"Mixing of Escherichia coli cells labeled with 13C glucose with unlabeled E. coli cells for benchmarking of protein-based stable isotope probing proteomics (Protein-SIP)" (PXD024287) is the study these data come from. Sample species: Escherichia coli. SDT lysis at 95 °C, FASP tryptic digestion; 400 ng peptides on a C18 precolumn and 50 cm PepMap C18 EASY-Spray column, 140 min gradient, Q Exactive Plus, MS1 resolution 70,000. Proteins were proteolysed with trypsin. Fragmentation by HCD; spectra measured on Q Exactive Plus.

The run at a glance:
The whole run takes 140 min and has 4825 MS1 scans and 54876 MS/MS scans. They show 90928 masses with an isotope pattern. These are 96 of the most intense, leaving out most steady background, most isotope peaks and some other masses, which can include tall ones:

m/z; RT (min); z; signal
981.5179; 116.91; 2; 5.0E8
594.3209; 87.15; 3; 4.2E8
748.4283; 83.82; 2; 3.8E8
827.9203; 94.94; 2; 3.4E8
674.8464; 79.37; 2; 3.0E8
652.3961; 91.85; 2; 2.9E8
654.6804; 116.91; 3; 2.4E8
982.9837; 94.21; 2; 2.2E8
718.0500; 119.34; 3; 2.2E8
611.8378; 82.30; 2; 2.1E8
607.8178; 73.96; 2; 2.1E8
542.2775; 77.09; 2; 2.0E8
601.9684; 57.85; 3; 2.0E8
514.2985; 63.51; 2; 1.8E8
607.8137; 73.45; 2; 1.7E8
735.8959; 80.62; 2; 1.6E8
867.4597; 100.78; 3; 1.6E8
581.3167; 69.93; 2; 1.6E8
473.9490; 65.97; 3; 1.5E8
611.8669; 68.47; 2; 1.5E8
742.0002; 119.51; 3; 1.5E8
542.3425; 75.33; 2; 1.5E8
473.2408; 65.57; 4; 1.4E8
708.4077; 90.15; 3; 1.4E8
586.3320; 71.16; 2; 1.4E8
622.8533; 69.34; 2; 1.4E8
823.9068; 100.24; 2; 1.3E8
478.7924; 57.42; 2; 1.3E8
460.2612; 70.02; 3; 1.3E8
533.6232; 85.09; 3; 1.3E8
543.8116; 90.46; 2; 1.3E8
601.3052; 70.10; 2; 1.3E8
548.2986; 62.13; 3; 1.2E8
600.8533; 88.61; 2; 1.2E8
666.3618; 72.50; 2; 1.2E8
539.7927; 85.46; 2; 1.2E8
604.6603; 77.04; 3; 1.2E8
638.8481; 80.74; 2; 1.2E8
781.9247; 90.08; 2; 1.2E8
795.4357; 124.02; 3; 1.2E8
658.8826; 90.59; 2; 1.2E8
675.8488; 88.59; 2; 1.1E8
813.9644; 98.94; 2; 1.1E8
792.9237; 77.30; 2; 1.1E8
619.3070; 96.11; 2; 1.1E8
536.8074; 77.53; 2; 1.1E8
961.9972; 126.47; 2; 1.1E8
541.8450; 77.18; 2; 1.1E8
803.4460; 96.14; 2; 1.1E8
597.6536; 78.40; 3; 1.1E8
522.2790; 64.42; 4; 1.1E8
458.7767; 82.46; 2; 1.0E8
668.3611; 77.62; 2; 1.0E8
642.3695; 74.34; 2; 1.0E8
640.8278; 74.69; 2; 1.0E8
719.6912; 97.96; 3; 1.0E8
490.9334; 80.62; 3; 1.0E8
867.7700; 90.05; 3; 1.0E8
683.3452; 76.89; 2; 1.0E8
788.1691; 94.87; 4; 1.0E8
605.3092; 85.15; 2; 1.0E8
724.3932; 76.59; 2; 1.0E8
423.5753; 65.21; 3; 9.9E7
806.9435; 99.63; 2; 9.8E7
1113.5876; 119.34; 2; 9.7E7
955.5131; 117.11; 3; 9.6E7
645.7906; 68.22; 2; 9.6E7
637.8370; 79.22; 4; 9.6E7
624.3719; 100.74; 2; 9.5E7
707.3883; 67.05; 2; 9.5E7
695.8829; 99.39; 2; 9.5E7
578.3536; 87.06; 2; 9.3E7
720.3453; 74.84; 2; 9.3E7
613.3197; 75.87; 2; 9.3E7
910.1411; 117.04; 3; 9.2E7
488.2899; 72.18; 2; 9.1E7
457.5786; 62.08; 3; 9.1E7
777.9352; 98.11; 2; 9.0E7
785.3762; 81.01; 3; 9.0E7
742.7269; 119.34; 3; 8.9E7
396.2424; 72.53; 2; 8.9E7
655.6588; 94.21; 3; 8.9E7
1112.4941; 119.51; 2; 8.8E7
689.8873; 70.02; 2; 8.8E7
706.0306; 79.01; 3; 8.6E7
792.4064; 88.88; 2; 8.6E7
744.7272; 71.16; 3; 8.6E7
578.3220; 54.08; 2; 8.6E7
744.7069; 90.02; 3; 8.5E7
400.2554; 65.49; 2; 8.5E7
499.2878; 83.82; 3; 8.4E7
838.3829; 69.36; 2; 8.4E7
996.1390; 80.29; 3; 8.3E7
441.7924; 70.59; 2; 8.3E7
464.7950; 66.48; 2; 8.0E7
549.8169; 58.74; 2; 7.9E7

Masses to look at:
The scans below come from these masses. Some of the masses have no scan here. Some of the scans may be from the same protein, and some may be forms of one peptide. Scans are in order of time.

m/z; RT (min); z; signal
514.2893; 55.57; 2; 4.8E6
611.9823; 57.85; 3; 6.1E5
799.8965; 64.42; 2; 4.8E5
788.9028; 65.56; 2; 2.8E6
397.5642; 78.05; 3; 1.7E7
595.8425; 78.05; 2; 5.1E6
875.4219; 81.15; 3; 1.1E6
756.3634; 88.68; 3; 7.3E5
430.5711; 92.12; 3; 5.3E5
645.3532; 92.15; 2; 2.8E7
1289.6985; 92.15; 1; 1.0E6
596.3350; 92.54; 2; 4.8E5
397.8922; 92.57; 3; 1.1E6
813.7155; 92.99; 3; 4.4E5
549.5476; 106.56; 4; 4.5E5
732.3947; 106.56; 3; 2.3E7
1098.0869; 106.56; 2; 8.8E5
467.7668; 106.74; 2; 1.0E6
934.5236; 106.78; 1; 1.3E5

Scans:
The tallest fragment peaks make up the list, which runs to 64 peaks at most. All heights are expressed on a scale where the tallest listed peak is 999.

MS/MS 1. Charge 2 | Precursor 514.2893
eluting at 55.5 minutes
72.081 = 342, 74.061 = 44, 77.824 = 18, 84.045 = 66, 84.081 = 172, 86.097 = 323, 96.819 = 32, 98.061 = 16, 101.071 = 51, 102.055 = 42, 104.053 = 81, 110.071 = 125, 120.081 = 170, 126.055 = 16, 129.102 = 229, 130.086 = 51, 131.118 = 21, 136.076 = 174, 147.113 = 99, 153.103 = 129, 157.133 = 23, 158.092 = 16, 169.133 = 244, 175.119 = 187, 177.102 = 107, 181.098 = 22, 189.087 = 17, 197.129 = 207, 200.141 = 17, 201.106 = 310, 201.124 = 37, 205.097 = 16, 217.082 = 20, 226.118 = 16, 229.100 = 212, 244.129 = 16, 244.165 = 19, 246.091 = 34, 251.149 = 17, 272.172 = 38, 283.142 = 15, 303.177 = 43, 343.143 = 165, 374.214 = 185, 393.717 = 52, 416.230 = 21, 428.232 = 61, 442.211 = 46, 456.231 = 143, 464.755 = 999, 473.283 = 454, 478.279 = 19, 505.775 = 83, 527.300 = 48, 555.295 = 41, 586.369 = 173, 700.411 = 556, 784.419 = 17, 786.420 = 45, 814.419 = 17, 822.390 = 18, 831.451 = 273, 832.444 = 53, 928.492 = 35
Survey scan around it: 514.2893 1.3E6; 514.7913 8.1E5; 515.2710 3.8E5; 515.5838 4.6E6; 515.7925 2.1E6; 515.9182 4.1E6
Peak labels:
mz,ion
72.081,Imm-V
84.045,Imm-Q-NH3
86.097,Imm-L/I
101.071,Imm-Q
104.053,Imm-M
158.092,y1-NH3
169.133,a2
175.119,y1
197.129,b2
201.106,internal PM-CO
229.100,internal PM
246.091,internal MN
303.177,y2
343.143,internal PMN
374.214,y3
416.230,y7^2
442.211,b4
456.231,internal PMNI
464.755,y8^2
473.283,y4
505.775,precursor-NH3^2
527.300,a5
555.295,b5
586.369,y5
700.411,y6
814.419,y7-NH3
831.451,y7
Best hit: VPMNIVAQR
Estimated probability: 99%
Protein: Trigger factor (tig, P0A851)

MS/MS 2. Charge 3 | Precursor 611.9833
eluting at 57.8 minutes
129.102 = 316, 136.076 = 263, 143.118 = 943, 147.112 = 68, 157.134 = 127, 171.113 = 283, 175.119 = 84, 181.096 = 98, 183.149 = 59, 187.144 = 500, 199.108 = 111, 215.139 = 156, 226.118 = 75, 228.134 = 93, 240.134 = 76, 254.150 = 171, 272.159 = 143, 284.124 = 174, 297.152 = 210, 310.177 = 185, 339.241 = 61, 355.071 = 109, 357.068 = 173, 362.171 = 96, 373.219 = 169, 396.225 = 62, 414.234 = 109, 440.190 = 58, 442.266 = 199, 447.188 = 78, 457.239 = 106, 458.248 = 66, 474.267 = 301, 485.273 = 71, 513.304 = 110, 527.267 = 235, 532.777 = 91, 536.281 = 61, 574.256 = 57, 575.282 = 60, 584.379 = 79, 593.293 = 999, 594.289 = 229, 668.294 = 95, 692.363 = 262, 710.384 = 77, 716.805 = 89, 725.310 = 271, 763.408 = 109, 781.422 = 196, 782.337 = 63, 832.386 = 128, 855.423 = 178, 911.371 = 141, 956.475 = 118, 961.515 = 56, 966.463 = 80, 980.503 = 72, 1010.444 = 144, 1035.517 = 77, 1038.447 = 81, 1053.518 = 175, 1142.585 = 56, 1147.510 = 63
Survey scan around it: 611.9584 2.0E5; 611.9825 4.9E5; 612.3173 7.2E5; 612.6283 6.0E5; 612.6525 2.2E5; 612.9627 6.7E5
Peak labels:
mz,ion
129.102,y1-H2O
136.076,Imm-Y
147.112,y1
226.118,internal PAG
240.134,b2-H2O
254.150,internal VPG
284.124,internal PGE
297.152,y5^2
310.177,y2
362.171,internal PTY
396.225,internal INPA
447.188,internal PGEY
485.273,b4
527.267,y9^2
575.282,y5-H2O
593.293,y5
692.363,y6
710.384,b7
763.408,b8-H2O
781.422,b8
855.423,y7
956.475,y8
961.515,b10-H2O
1035.517,y9-H2O
1053.518,y9
1142.585,b11
Best hit: EKINPAGAPTYVPGEYK
Estimated probability: 99%
Protein: Trigger factor (tig, P0A851)

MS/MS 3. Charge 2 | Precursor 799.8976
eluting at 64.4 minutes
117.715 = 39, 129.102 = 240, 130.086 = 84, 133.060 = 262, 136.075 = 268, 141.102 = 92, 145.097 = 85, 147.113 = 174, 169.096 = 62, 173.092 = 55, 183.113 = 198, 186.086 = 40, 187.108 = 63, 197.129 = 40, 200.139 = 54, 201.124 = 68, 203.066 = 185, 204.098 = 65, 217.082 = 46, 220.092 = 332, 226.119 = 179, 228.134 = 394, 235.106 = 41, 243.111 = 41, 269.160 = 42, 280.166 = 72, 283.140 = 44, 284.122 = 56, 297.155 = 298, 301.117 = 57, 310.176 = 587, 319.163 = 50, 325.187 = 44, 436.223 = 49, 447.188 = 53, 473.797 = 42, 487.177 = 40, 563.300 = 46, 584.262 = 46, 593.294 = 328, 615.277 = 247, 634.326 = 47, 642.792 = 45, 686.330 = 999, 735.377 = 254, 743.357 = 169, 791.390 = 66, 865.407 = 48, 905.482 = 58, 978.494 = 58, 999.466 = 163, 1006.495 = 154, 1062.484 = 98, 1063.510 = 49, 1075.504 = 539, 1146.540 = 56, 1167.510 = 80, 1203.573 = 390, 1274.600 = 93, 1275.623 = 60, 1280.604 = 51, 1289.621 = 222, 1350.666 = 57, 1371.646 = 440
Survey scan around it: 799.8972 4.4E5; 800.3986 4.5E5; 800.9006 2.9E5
Peak labels:
mz,ion
129.102,y1-H2O
130.086,y1-NH3
136.075,Imm-Y
141.102,internal PA-CO
147.113,y1
169.096,internal PA
197.129,internal VP
200.139,a2
226.119,internal PAG
228.134,b2
283.140,internal NPA
297.155,internal PAGA
310.176,y2
325.187,b3
436.223,b5-NH3
615.277,y5
686.330,y13^2
743.357,y14^2
791.390,precursor-NH3^2
1075.504,y9
1146.540,y10
1203.573,y11
1274.600,y12
1289.621,b13
1371.646,y13
Best hit: INPAGAPTYVPGEYK and a sodium ion in place of a proton (+21.982 Da), position not fixed by the fragments
Estimated probability: 90%
Protein: Trigger factor (tig, P0A851)

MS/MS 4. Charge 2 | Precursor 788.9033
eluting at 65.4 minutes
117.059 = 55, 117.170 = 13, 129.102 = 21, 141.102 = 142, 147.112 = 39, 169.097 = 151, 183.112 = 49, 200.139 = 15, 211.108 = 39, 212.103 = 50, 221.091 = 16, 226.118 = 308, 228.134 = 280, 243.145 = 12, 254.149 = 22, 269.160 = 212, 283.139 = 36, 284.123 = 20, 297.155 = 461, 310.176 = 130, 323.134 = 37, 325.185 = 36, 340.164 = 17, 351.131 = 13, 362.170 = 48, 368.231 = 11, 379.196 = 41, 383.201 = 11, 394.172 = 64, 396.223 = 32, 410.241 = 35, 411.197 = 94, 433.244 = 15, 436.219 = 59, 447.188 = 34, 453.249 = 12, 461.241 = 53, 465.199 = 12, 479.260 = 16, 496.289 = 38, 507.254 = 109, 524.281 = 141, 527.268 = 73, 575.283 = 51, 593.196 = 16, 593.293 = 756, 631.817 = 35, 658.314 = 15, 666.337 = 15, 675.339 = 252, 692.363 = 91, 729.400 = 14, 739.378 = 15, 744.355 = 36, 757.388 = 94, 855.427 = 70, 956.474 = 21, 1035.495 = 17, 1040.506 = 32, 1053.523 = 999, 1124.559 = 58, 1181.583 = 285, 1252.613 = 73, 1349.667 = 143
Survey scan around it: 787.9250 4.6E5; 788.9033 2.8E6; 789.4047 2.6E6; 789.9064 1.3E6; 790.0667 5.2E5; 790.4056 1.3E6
Compared with scan 3, this peptide measures about 21.99 Da lighter. The peaks in common include that scan's b2, b3, y1 and y2. Shifted by that mass: that scan's y5 to 593.293, y9 to 1053.523, y10 to 1124.559, y11 to 1181.583, y12 to 1252.613.
Peak labels:
mz,ion
129.102,y1-H2O
141.102,internal PA-CO
147.112,y1
169.097,internal PA
200.139,a2
211.108,b2-NH3
212.103,internal NP
226.118,internal PAG
228.134,b2
254.149,internal VPG
283.139,internal NPA
284.123,internal PGE
297.155,internal PAGA
310.176,y2
325.185,b3
340.164,internal NPAG
362.170,internal PTY
368.231,a4
379.196,b4-NH3
396.223,b4
436.219,b5-NH3
447.188,internal PGEY
453.249,b5
461.241,internal PTYV
496.289,a6
507.254,b6-NH3
524.281,b6
527.268,y9^2
575.283,y5-H2O
593.293,y5
666.337,y13-H2O^2
675.339,y13^2
692.363,y6
855.427,y7
956.474,y8
1053.523,y9
1124.559,y10
1181.583,y11
1252.613,y12
1349.667,y13
Best hit: INPAGAPTYVPGEYK
Estimated probability: 99%
Protein: Trigger factor (tig, P0A851)

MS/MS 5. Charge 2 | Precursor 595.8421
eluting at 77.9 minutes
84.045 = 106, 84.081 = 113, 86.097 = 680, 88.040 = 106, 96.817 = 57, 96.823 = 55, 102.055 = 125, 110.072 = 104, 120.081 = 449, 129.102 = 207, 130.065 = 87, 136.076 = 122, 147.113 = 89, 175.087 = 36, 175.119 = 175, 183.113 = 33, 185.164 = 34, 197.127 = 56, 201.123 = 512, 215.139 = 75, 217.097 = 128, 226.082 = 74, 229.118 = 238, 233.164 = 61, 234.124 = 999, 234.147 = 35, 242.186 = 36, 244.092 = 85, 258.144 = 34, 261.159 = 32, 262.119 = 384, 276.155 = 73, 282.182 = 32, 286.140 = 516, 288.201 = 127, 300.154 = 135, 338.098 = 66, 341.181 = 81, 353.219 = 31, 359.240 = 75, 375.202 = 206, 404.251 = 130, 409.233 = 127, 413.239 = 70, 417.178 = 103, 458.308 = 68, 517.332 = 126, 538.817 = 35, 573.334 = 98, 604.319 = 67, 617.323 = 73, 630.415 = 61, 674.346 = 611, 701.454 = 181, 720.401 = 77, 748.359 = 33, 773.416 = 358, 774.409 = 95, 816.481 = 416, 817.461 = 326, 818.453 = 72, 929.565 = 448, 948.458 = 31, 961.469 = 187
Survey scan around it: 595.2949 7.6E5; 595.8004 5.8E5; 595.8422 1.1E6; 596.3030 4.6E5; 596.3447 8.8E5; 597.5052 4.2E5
Peak labels:
mz,ion
84.045,Imm-E-H2O
84.081,Imm-K-NH3
86.097,Imm-L/I
88.040,Imm-D
102.055,Imm-E
120.081,Imm-F
129.102,y1-H2O
147.113,y1
201.123,internal ID-CO
229.118,internal ID
233.164,internal FI-CO
234.124,a2
242.186,internal IK
258.144,y2-H2O
261.159,internal FI
262.119,b2
276.155,y2
300.154,internal IDA
375.202,b3
404.251,y3
413.239,internal IDAI
517.332,y4
538.817,y9^2
630.415,y5
674.346,b6
701.454,y6
816.481,y7
929.565,y8
Best hit: NFIDAIIKEK
Estimated probability: 99%
Protein: Trigger factor (tig, P0A851)

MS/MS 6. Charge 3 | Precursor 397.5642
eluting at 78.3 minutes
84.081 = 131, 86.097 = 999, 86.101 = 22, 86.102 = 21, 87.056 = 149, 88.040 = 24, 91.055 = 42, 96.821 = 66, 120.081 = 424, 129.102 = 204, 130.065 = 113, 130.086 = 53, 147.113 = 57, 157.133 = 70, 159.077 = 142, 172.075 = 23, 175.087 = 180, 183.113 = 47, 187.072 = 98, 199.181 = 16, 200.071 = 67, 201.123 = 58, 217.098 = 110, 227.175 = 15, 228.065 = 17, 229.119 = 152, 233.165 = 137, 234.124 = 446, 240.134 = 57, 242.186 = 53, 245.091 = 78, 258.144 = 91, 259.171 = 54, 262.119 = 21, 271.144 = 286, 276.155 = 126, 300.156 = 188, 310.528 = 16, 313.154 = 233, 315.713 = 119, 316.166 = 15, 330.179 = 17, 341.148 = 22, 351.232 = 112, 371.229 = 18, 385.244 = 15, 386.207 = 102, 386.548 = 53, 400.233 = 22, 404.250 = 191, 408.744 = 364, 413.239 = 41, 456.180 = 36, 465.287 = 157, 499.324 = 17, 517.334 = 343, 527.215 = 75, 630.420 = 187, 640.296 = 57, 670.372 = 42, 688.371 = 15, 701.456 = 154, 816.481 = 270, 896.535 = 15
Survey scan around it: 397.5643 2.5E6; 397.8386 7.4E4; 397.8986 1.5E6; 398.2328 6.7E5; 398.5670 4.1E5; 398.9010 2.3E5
Same neutral mass as scan 5, at another charge and at about the same time. The peaks in common include scan 5's b2, y1, y2, y3, y4, y5, y6 and y7.
Peak labels:
mz,ion
84.081,Imm-K-NH3
86.097,Imm-L/I
87.056,a1
88.040,Imm-D
120.081,Imm-F
129.102,y1-H2O
130.086,y1-NH3
147.113,y1
159.077,internal DA-CO
187.072,internal DA
199.181,internal II-CO
201.123,internal ID-CO
227.175,internal II
229.119,internal ID
234.124,a2
242.186,internal IK
245.091,b2-NH3
258.144,y2-H2O
259.171,y4^2
262.119,b2
276.155,y2
300.156,internal IDA
310.528,y8^3
315.713,y5^2
351.232,y6^2
371.229,internal IKE
400.233,y7-NH3^2
404.250,y3
408.744,y7^2
413.239,internal IDAI
465.287,y8^2
499.324,y4-H2O
517.334,y4
630.420,y5
701.456,y6
816.481,y7
Best hit: NFIDAIIKEK
Estimated probability: 99%
Protein: Trigger factor (tig, P0A851)

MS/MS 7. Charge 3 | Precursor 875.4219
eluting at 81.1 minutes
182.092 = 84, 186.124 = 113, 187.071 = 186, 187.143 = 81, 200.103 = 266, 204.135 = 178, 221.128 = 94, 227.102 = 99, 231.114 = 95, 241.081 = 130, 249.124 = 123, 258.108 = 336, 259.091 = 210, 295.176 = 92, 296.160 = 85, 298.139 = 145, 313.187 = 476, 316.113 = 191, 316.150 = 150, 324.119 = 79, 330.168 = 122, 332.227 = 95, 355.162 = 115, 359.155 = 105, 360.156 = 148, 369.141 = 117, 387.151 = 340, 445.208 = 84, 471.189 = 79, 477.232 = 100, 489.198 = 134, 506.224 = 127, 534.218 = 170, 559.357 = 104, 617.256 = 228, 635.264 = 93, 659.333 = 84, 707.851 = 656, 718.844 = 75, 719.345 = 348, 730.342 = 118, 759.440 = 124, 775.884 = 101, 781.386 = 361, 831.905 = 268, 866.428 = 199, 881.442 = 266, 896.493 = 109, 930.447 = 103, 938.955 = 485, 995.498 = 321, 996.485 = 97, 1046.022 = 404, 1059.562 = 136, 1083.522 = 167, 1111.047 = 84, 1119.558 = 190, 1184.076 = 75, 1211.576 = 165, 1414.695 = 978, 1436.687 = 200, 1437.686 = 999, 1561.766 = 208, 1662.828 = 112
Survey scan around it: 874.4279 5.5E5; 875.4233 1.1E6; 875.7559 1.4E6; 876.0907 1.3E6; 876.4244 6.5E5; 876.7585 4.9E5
Peak labels:
mz,ion
186.124,y2-H2O
187.071,internal GE
204.135,y2
221.128,internal FT-CO
227.102,internal PE
231.114,internal FT-H2O
241.081,internal EE-H2O
249.124,internal FT
258.108,b3
259.091,internal EE
298.139,internal DVT-H2O
316.113,internal GEE
316.150,internal DVT
330.168,internal TID
332.227,y3
359.155,a4
369.141,b4-H2O
387.151,b4
477.232,internal FTID
506.224,a5
534.218,b5
559.357,y5
617.256,b6-H2O
635.264,b6
707.851,y12^2
730.342,b7-H2O
759.440,y7
781.386,y13^2
831.905,y14^2
881.442,y15^2
896.493,y8
930.447,y16-NH3^2
938.955,y16^2
995.498,y17^2
1046.022,y18^2
1059.562,y9
1111.047,y19-NH3^2
1119.558,y19^2
1184.076,y20^2
1414.695,y12
1561.766,y13
Best hit: AGEEFTIDVTFPEEYHAENLKGK
Estimated probability: 99%
Protein: Trigger factor (tig, P0A851)

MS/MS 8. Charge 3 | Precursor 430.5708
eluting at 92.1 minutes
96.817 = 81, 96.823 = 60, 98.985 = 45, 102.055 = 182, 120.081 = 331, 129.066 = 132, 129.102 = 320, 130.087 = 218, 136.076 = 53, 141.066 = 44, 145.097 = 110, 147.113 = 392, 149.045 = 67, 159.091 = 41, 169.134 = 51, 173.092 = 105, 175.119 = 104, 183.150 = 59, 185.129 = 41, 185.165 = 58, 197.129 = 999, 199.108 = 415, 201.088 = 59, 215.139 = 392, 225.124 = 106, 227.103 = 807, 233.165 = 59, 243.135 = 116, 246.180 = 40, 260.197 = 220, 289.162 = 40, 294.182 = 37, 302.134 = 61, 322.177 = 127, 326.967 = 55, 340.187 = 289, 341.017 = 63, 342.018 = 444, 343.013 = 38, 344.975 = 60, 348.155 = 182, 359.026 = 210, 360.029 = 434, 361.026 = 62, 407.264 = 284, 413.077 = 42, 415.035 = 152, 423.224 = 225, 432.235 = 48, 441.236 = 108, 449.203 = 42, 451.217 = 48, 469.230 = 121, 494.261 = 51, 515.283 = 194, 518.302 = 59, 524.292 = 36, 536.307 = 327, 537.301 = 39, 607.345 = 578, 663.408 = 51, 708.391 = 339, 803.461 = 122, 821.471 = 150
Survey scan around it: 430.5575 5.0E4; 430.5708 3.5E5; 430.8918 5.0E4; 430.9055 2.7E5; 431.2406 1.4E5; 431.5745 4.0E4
Peak labels:
mz,ion
102.055,a1
120.081,Imm-F
129.102,y1-H2O
130.087,y1-NH3
145.097,internal TA-CO
147.113,y1
173.092,internal TA
199.108,internal PE-CO
201.088,internal AE
215.139,a2
225.124,b2-H2O
227.103,internal PE
243.135,b2
260.197,y2
302.134,internal TAE
322.177,b3-H2O
340.187,b3
348.155,internal AEF
407.264,y3
441.236,a4
449.203,internal TAEF
451.217,b4-H2O
469.230,b4
515.283,y9-H2O^2
518.302,y4-H2O
524.292,y9^2
536.307,y4
607.345,y5
708.391,y6
803.461,y7-H2O
821.471,y7
Best hit: ELPELTAEFIK
Estimated probability: 99%
Protein: Trigger factor (tig, P0A851)

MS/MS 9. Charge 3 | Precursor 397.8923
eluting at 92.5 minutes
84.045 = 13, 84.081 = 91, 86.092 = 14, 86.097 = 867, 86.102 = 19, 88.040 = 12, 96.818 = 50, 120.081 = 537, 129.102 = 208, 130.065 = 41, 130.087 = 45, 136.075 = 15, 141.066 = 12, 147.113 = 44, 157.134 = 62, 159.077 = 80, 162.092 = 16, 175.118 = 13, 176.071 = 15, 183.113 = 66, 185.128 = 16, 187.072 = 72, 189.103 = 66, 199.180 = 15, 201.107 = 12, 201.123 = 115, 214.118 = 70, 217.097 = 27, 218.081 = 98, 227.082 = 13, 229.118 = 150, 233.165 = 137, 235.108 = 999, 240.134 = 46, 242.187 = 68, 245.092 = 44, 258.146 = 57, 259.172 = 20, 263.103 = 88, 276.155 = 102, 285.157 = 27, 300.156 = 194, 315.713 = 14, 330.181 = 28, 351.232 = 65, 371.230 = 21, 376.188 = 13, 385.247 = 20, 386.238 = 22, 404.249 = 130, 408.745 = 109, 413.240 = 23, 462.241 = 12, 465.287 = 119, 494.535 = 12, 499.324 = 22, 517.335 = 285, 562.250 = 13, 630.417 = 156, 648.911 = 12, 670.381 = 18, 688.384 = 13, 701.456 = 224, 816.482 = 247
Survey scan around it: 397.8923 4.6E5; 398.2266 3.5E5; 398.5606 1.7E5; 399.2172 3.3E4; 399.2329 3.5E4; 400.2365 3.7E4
Against scan 6, this peptide measures about 0.98 Da heavier. Recurring here: that scan's y4^2, y5, y5^2, y6, y6^2, y7, y7^2 and y8^2. Shifted by that mass: that scan's b2 to 263.103.
Peak labels:
mz,ion
84.045,Imm-E-H2O
84.081,Imm-K-NH3
86.097,Imm-L/I
88.040,a1
120.081,Imm-F
129.102,y1-H2O
130.087,y1-NH3
147.113,y1
157.134,internal AI-CO
159.077,internal DA-CO
185.128,internal AI
187.072,internal DA
201.123,internal ID-CO
229.118,internal ID
235.108,a2
242.187,internal IK
245.092,b2-H2O
258.146,y2-H2O
259.172,y4^2
263.103,b2
276.155,y2
300.156,internal IDA
315.713,y5^2
351.232,y6^2
371.230,internal IKE
376.188,b3
386.238,y3-H2O
404.249,y3
408.745,y7^2
413.240,internal IDAI
465.287,y8^2
499.324,y4-H2O
517.335,y4
562.250,b5
630.417,y5
701.456,y6
816.482,y7
Best hit: N[Deamidated]FIDAIIKEK
Estimated probability: 98%
Protein: Trigger factor (tig, P0A851)

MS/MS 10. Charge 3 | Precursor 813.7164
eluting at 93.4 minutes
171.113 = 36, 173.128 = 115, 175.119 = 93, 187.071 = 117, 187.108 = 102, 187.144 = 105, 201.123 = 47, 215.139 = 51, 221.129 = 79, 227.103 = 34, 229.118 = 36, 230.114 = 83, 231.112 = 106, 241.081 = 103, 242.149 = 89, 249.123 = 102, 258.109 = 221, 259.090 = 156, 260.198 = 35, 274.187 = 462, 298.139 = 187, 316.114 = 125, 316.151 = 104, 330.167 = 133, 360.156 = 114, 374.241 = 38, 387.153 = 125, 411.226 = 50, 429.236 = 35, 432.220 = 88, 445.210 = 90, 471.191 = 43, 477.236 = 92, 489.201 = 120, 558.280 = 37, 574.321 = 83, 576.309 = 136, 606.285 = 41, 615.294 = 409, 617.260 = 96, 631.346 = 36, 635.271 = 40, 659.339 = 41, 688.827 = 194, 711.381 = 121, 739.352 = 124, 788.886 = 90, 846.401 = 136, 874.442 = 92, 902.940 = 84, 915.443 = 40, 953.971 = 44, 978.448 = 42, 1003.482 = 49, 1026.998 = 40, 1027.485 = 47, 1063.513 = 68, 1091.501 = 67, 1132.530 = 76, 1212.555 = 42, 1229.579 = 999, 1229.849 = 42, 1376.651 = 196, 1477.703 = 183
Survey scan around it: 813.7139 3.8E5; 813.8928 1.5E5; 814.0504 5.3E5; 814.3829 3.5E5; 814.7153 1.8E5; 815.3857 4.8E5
Against scan 7, the neutral mass is about 185.12 Da lighter. Recurring here: scan 7's b3, b4 and b6. Moved by the same mass: that scan's y5 to 374.241 (y3 here), y7 to 574.321 (y5 here), y8 to 711.381 (y6 here), y9 to 874.442 (y7 here), y12 to 1229.579 (y10 here).
Peak labels:
mz,ion
173.128,internal VT-CO
187.071,internal GE
187.144,internal TI-CO
201.123,internal VT
215.139,internal TI
221.129,internal FT-CO
227.103,internal PE
229.118,internal ID
230.114,a3
231.112,internal FT-H2O
249.123,internal FT
258.109,b3
260.198,y2
298.139,internal DVT-H2O
316.114,internal GEE
316.151,internal DVT
330.167,internal TID
374.241,y3
387.153,b4
429.236,internal TIDV
477.236,internal FTID
574.321,y5
606.285,y10-H2O^2
615.294,y10^2
617.260,b6-H2O
635.271,b6
688.827,y11^2
711.381,y6
739.352,y12^2
788.886,y13^2
846.401,y14^2
874.442,y7
902.940,y15^2
1003.482,y8
1026.998,y17^2
1132.530,y9
1212.555,y10-NH3
1229.579,y10
1376.651,y11
1477.703,y12
Best hit: AGEEFTIDVTFPEEYHAENLK
Estimated probability: 99%
Protein: Trigger factor (tig, P0A851)

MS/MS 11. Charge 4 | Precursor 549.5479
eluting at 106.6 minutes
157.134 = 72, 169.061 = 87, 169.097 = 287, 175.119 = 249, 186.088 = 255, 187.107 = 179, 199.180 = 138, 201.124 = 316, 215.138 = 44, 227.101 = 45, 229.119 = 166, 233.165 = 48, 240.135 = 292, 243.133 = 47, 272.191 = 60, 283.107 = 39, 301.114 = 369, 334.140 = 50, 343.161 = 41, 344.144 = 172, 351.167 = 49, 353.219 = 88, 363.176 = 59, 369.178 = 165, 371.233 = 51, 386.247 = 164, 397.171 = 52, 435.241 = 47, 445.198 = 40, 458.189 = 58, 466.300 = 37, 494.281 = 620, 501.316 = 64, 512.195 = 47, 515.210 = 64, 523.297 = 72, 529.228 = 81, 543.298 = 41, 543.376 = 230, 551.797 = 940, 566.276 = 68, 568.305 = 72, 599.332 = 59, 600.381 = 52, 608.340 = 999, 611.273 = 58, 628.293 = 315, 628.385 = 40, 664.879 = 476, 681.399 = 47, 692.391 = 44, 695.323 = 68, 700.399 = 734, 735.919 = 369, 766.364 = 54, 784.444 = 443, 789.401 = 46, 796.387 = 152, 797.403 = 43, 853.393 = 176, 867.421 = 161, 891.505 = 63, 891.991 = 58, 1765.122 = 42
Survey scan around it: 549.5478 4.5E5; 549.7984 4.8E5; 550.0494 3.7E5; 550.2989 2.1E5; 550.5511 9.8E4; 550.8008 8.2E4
Peak labels:
mz,ion
169.061,b2-NH3
169.097,internal PA
175.119,y1
186.088,b2
201.124,internal DI-CO
215.138,internal EI-CO
229.119,internal DI
240.135,internal PAA
243.133,internal EI
272.191,y4^2
283.107,b3-H2O
301.114,b3
343.161,internal NDI
344.144,internal DID
353.219,internal PAAL
386.247,y6^2
397.171,b4-NH3
458.189,internal NDID
466.300,internal PAALI
494.281,y8^2
512.195,b5-NH3
523.297,y14^3
529.228,b5
543.376,y4
551.797,y9^2
599.332,y10-H2O^2
608.340,y10^2
611.273,b6-NH3
628.293,b6
664.879,y11^2
700.399,y12^2
735.919,y13^2
784.444,y14^2
796.387,b8
867.421,b9
Best hit: ANDIDVPAALIDSEIDVLRR
Estimated probability: 99%
Protein: Trigger factor (tig, P0A851)

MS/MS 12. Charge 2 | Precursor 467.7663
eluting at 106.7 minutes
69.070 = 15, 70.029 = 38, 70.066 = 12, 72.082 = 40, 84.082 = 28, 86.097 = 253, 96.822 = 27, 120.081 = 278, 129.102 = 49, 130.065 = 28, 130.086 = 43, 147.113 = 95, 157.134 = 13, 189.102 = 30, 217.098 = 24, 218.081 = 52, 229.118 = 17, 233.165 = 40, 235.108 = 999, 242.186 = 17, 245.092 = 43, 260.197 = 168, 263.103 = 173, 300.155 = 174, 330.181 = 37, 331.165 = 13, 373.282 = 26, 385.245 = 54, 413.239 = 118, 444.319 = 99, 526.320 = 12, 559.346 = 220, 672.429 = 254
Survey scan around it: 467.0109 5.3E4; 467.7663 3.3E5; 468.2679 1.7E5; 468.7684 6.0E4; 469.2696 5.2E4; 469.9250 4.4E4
Compared with scan 9, this peptide measures about 257.14 Da lighter. Shared peaks include scan 9's b2 and y1. Shifted by that mass: scan 9's y4 to 260.197 (y2 here), y5 to 373.282 (y3 here), y6 to 444.319 (y4 here), y7 to 559.346 (y5 here).
Peak labels:
mz,ion
84.082,Imm-K-NH3
86.097,Imm-L/I
120.081,Imm-F
129.102,y1-H2O
130.086,y1-NH3
147.113,y1
229.118,internal ID
235.108,a2
242.186,y2-H2O
245.092,b2-H2O
260.197,y2
263.103,b2
300.155,internal IDA
373.282,y3
413.239,internal IDAI
444.319,y4
559.346,y5
672.429,y6
Best hit: N[Deamidated]FIDAIIK
Estimated probability: 98%
Protein: Trigger factor (tig, P0A851)

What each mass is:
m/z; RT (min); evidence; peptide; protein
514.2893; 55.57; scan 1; VPMNIVAQR; tig
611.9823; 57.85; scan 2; EKINPAGAPTYVPGEYK; tig
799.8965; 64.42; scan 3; INPAGAPTYVPGEYK + a sodium ion in place of a proton (+21.982 Da) (site open); tig
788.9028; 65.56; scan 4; INPAGAPTYVPGEYK; tig
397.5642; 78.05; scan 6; NFIDAIIKEK; tig
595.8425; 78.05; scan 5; NFIDAIIKEK; tig
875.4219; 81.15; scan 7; AGEEFTIDVTFPEEYHAENLKGK; tig
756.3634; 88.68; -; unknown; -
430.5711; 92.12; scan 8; ELPELTAEFIK; tig
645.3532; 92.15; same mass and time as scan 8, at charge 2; ELPELTAEFIK; tig
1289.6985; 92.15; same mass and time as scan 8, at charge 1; ELPELTAEFIK; tig
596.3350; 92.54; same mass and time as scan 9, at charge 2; N[Deamidated]FIDAIIKEK; tig
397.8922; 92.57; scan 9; N[Deamidated]FIDAIIKEK; tig
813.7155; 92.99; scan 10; AGEEFTIDVTFPEEYHAENLK; tig
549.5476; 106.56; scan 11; ANDIDVPAALIDSEIDVLRR; tig
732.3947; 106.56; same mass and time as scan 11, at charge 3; ANDIDVPAALIDSEIDVLRR; tig
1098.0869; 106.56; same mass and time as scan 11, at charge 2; ANDIDVPAALIDSEIDVLRR; tig
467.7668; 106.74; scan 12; N[Deamidated]FIDAIIK; tig
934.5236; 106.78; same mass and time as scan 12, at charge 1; N[Deamidated]FIDAIIK; tig

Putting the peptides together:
- Scans 1, 2, 3, 4, 5, 6, 7, 8, 9, 10, 11 and 12: 9 peptides of Trigger factor (tig, P0A851). These scans cover residues 49-57, 74-98, 207-229, 244-254 and 297-316 of its 432 residues.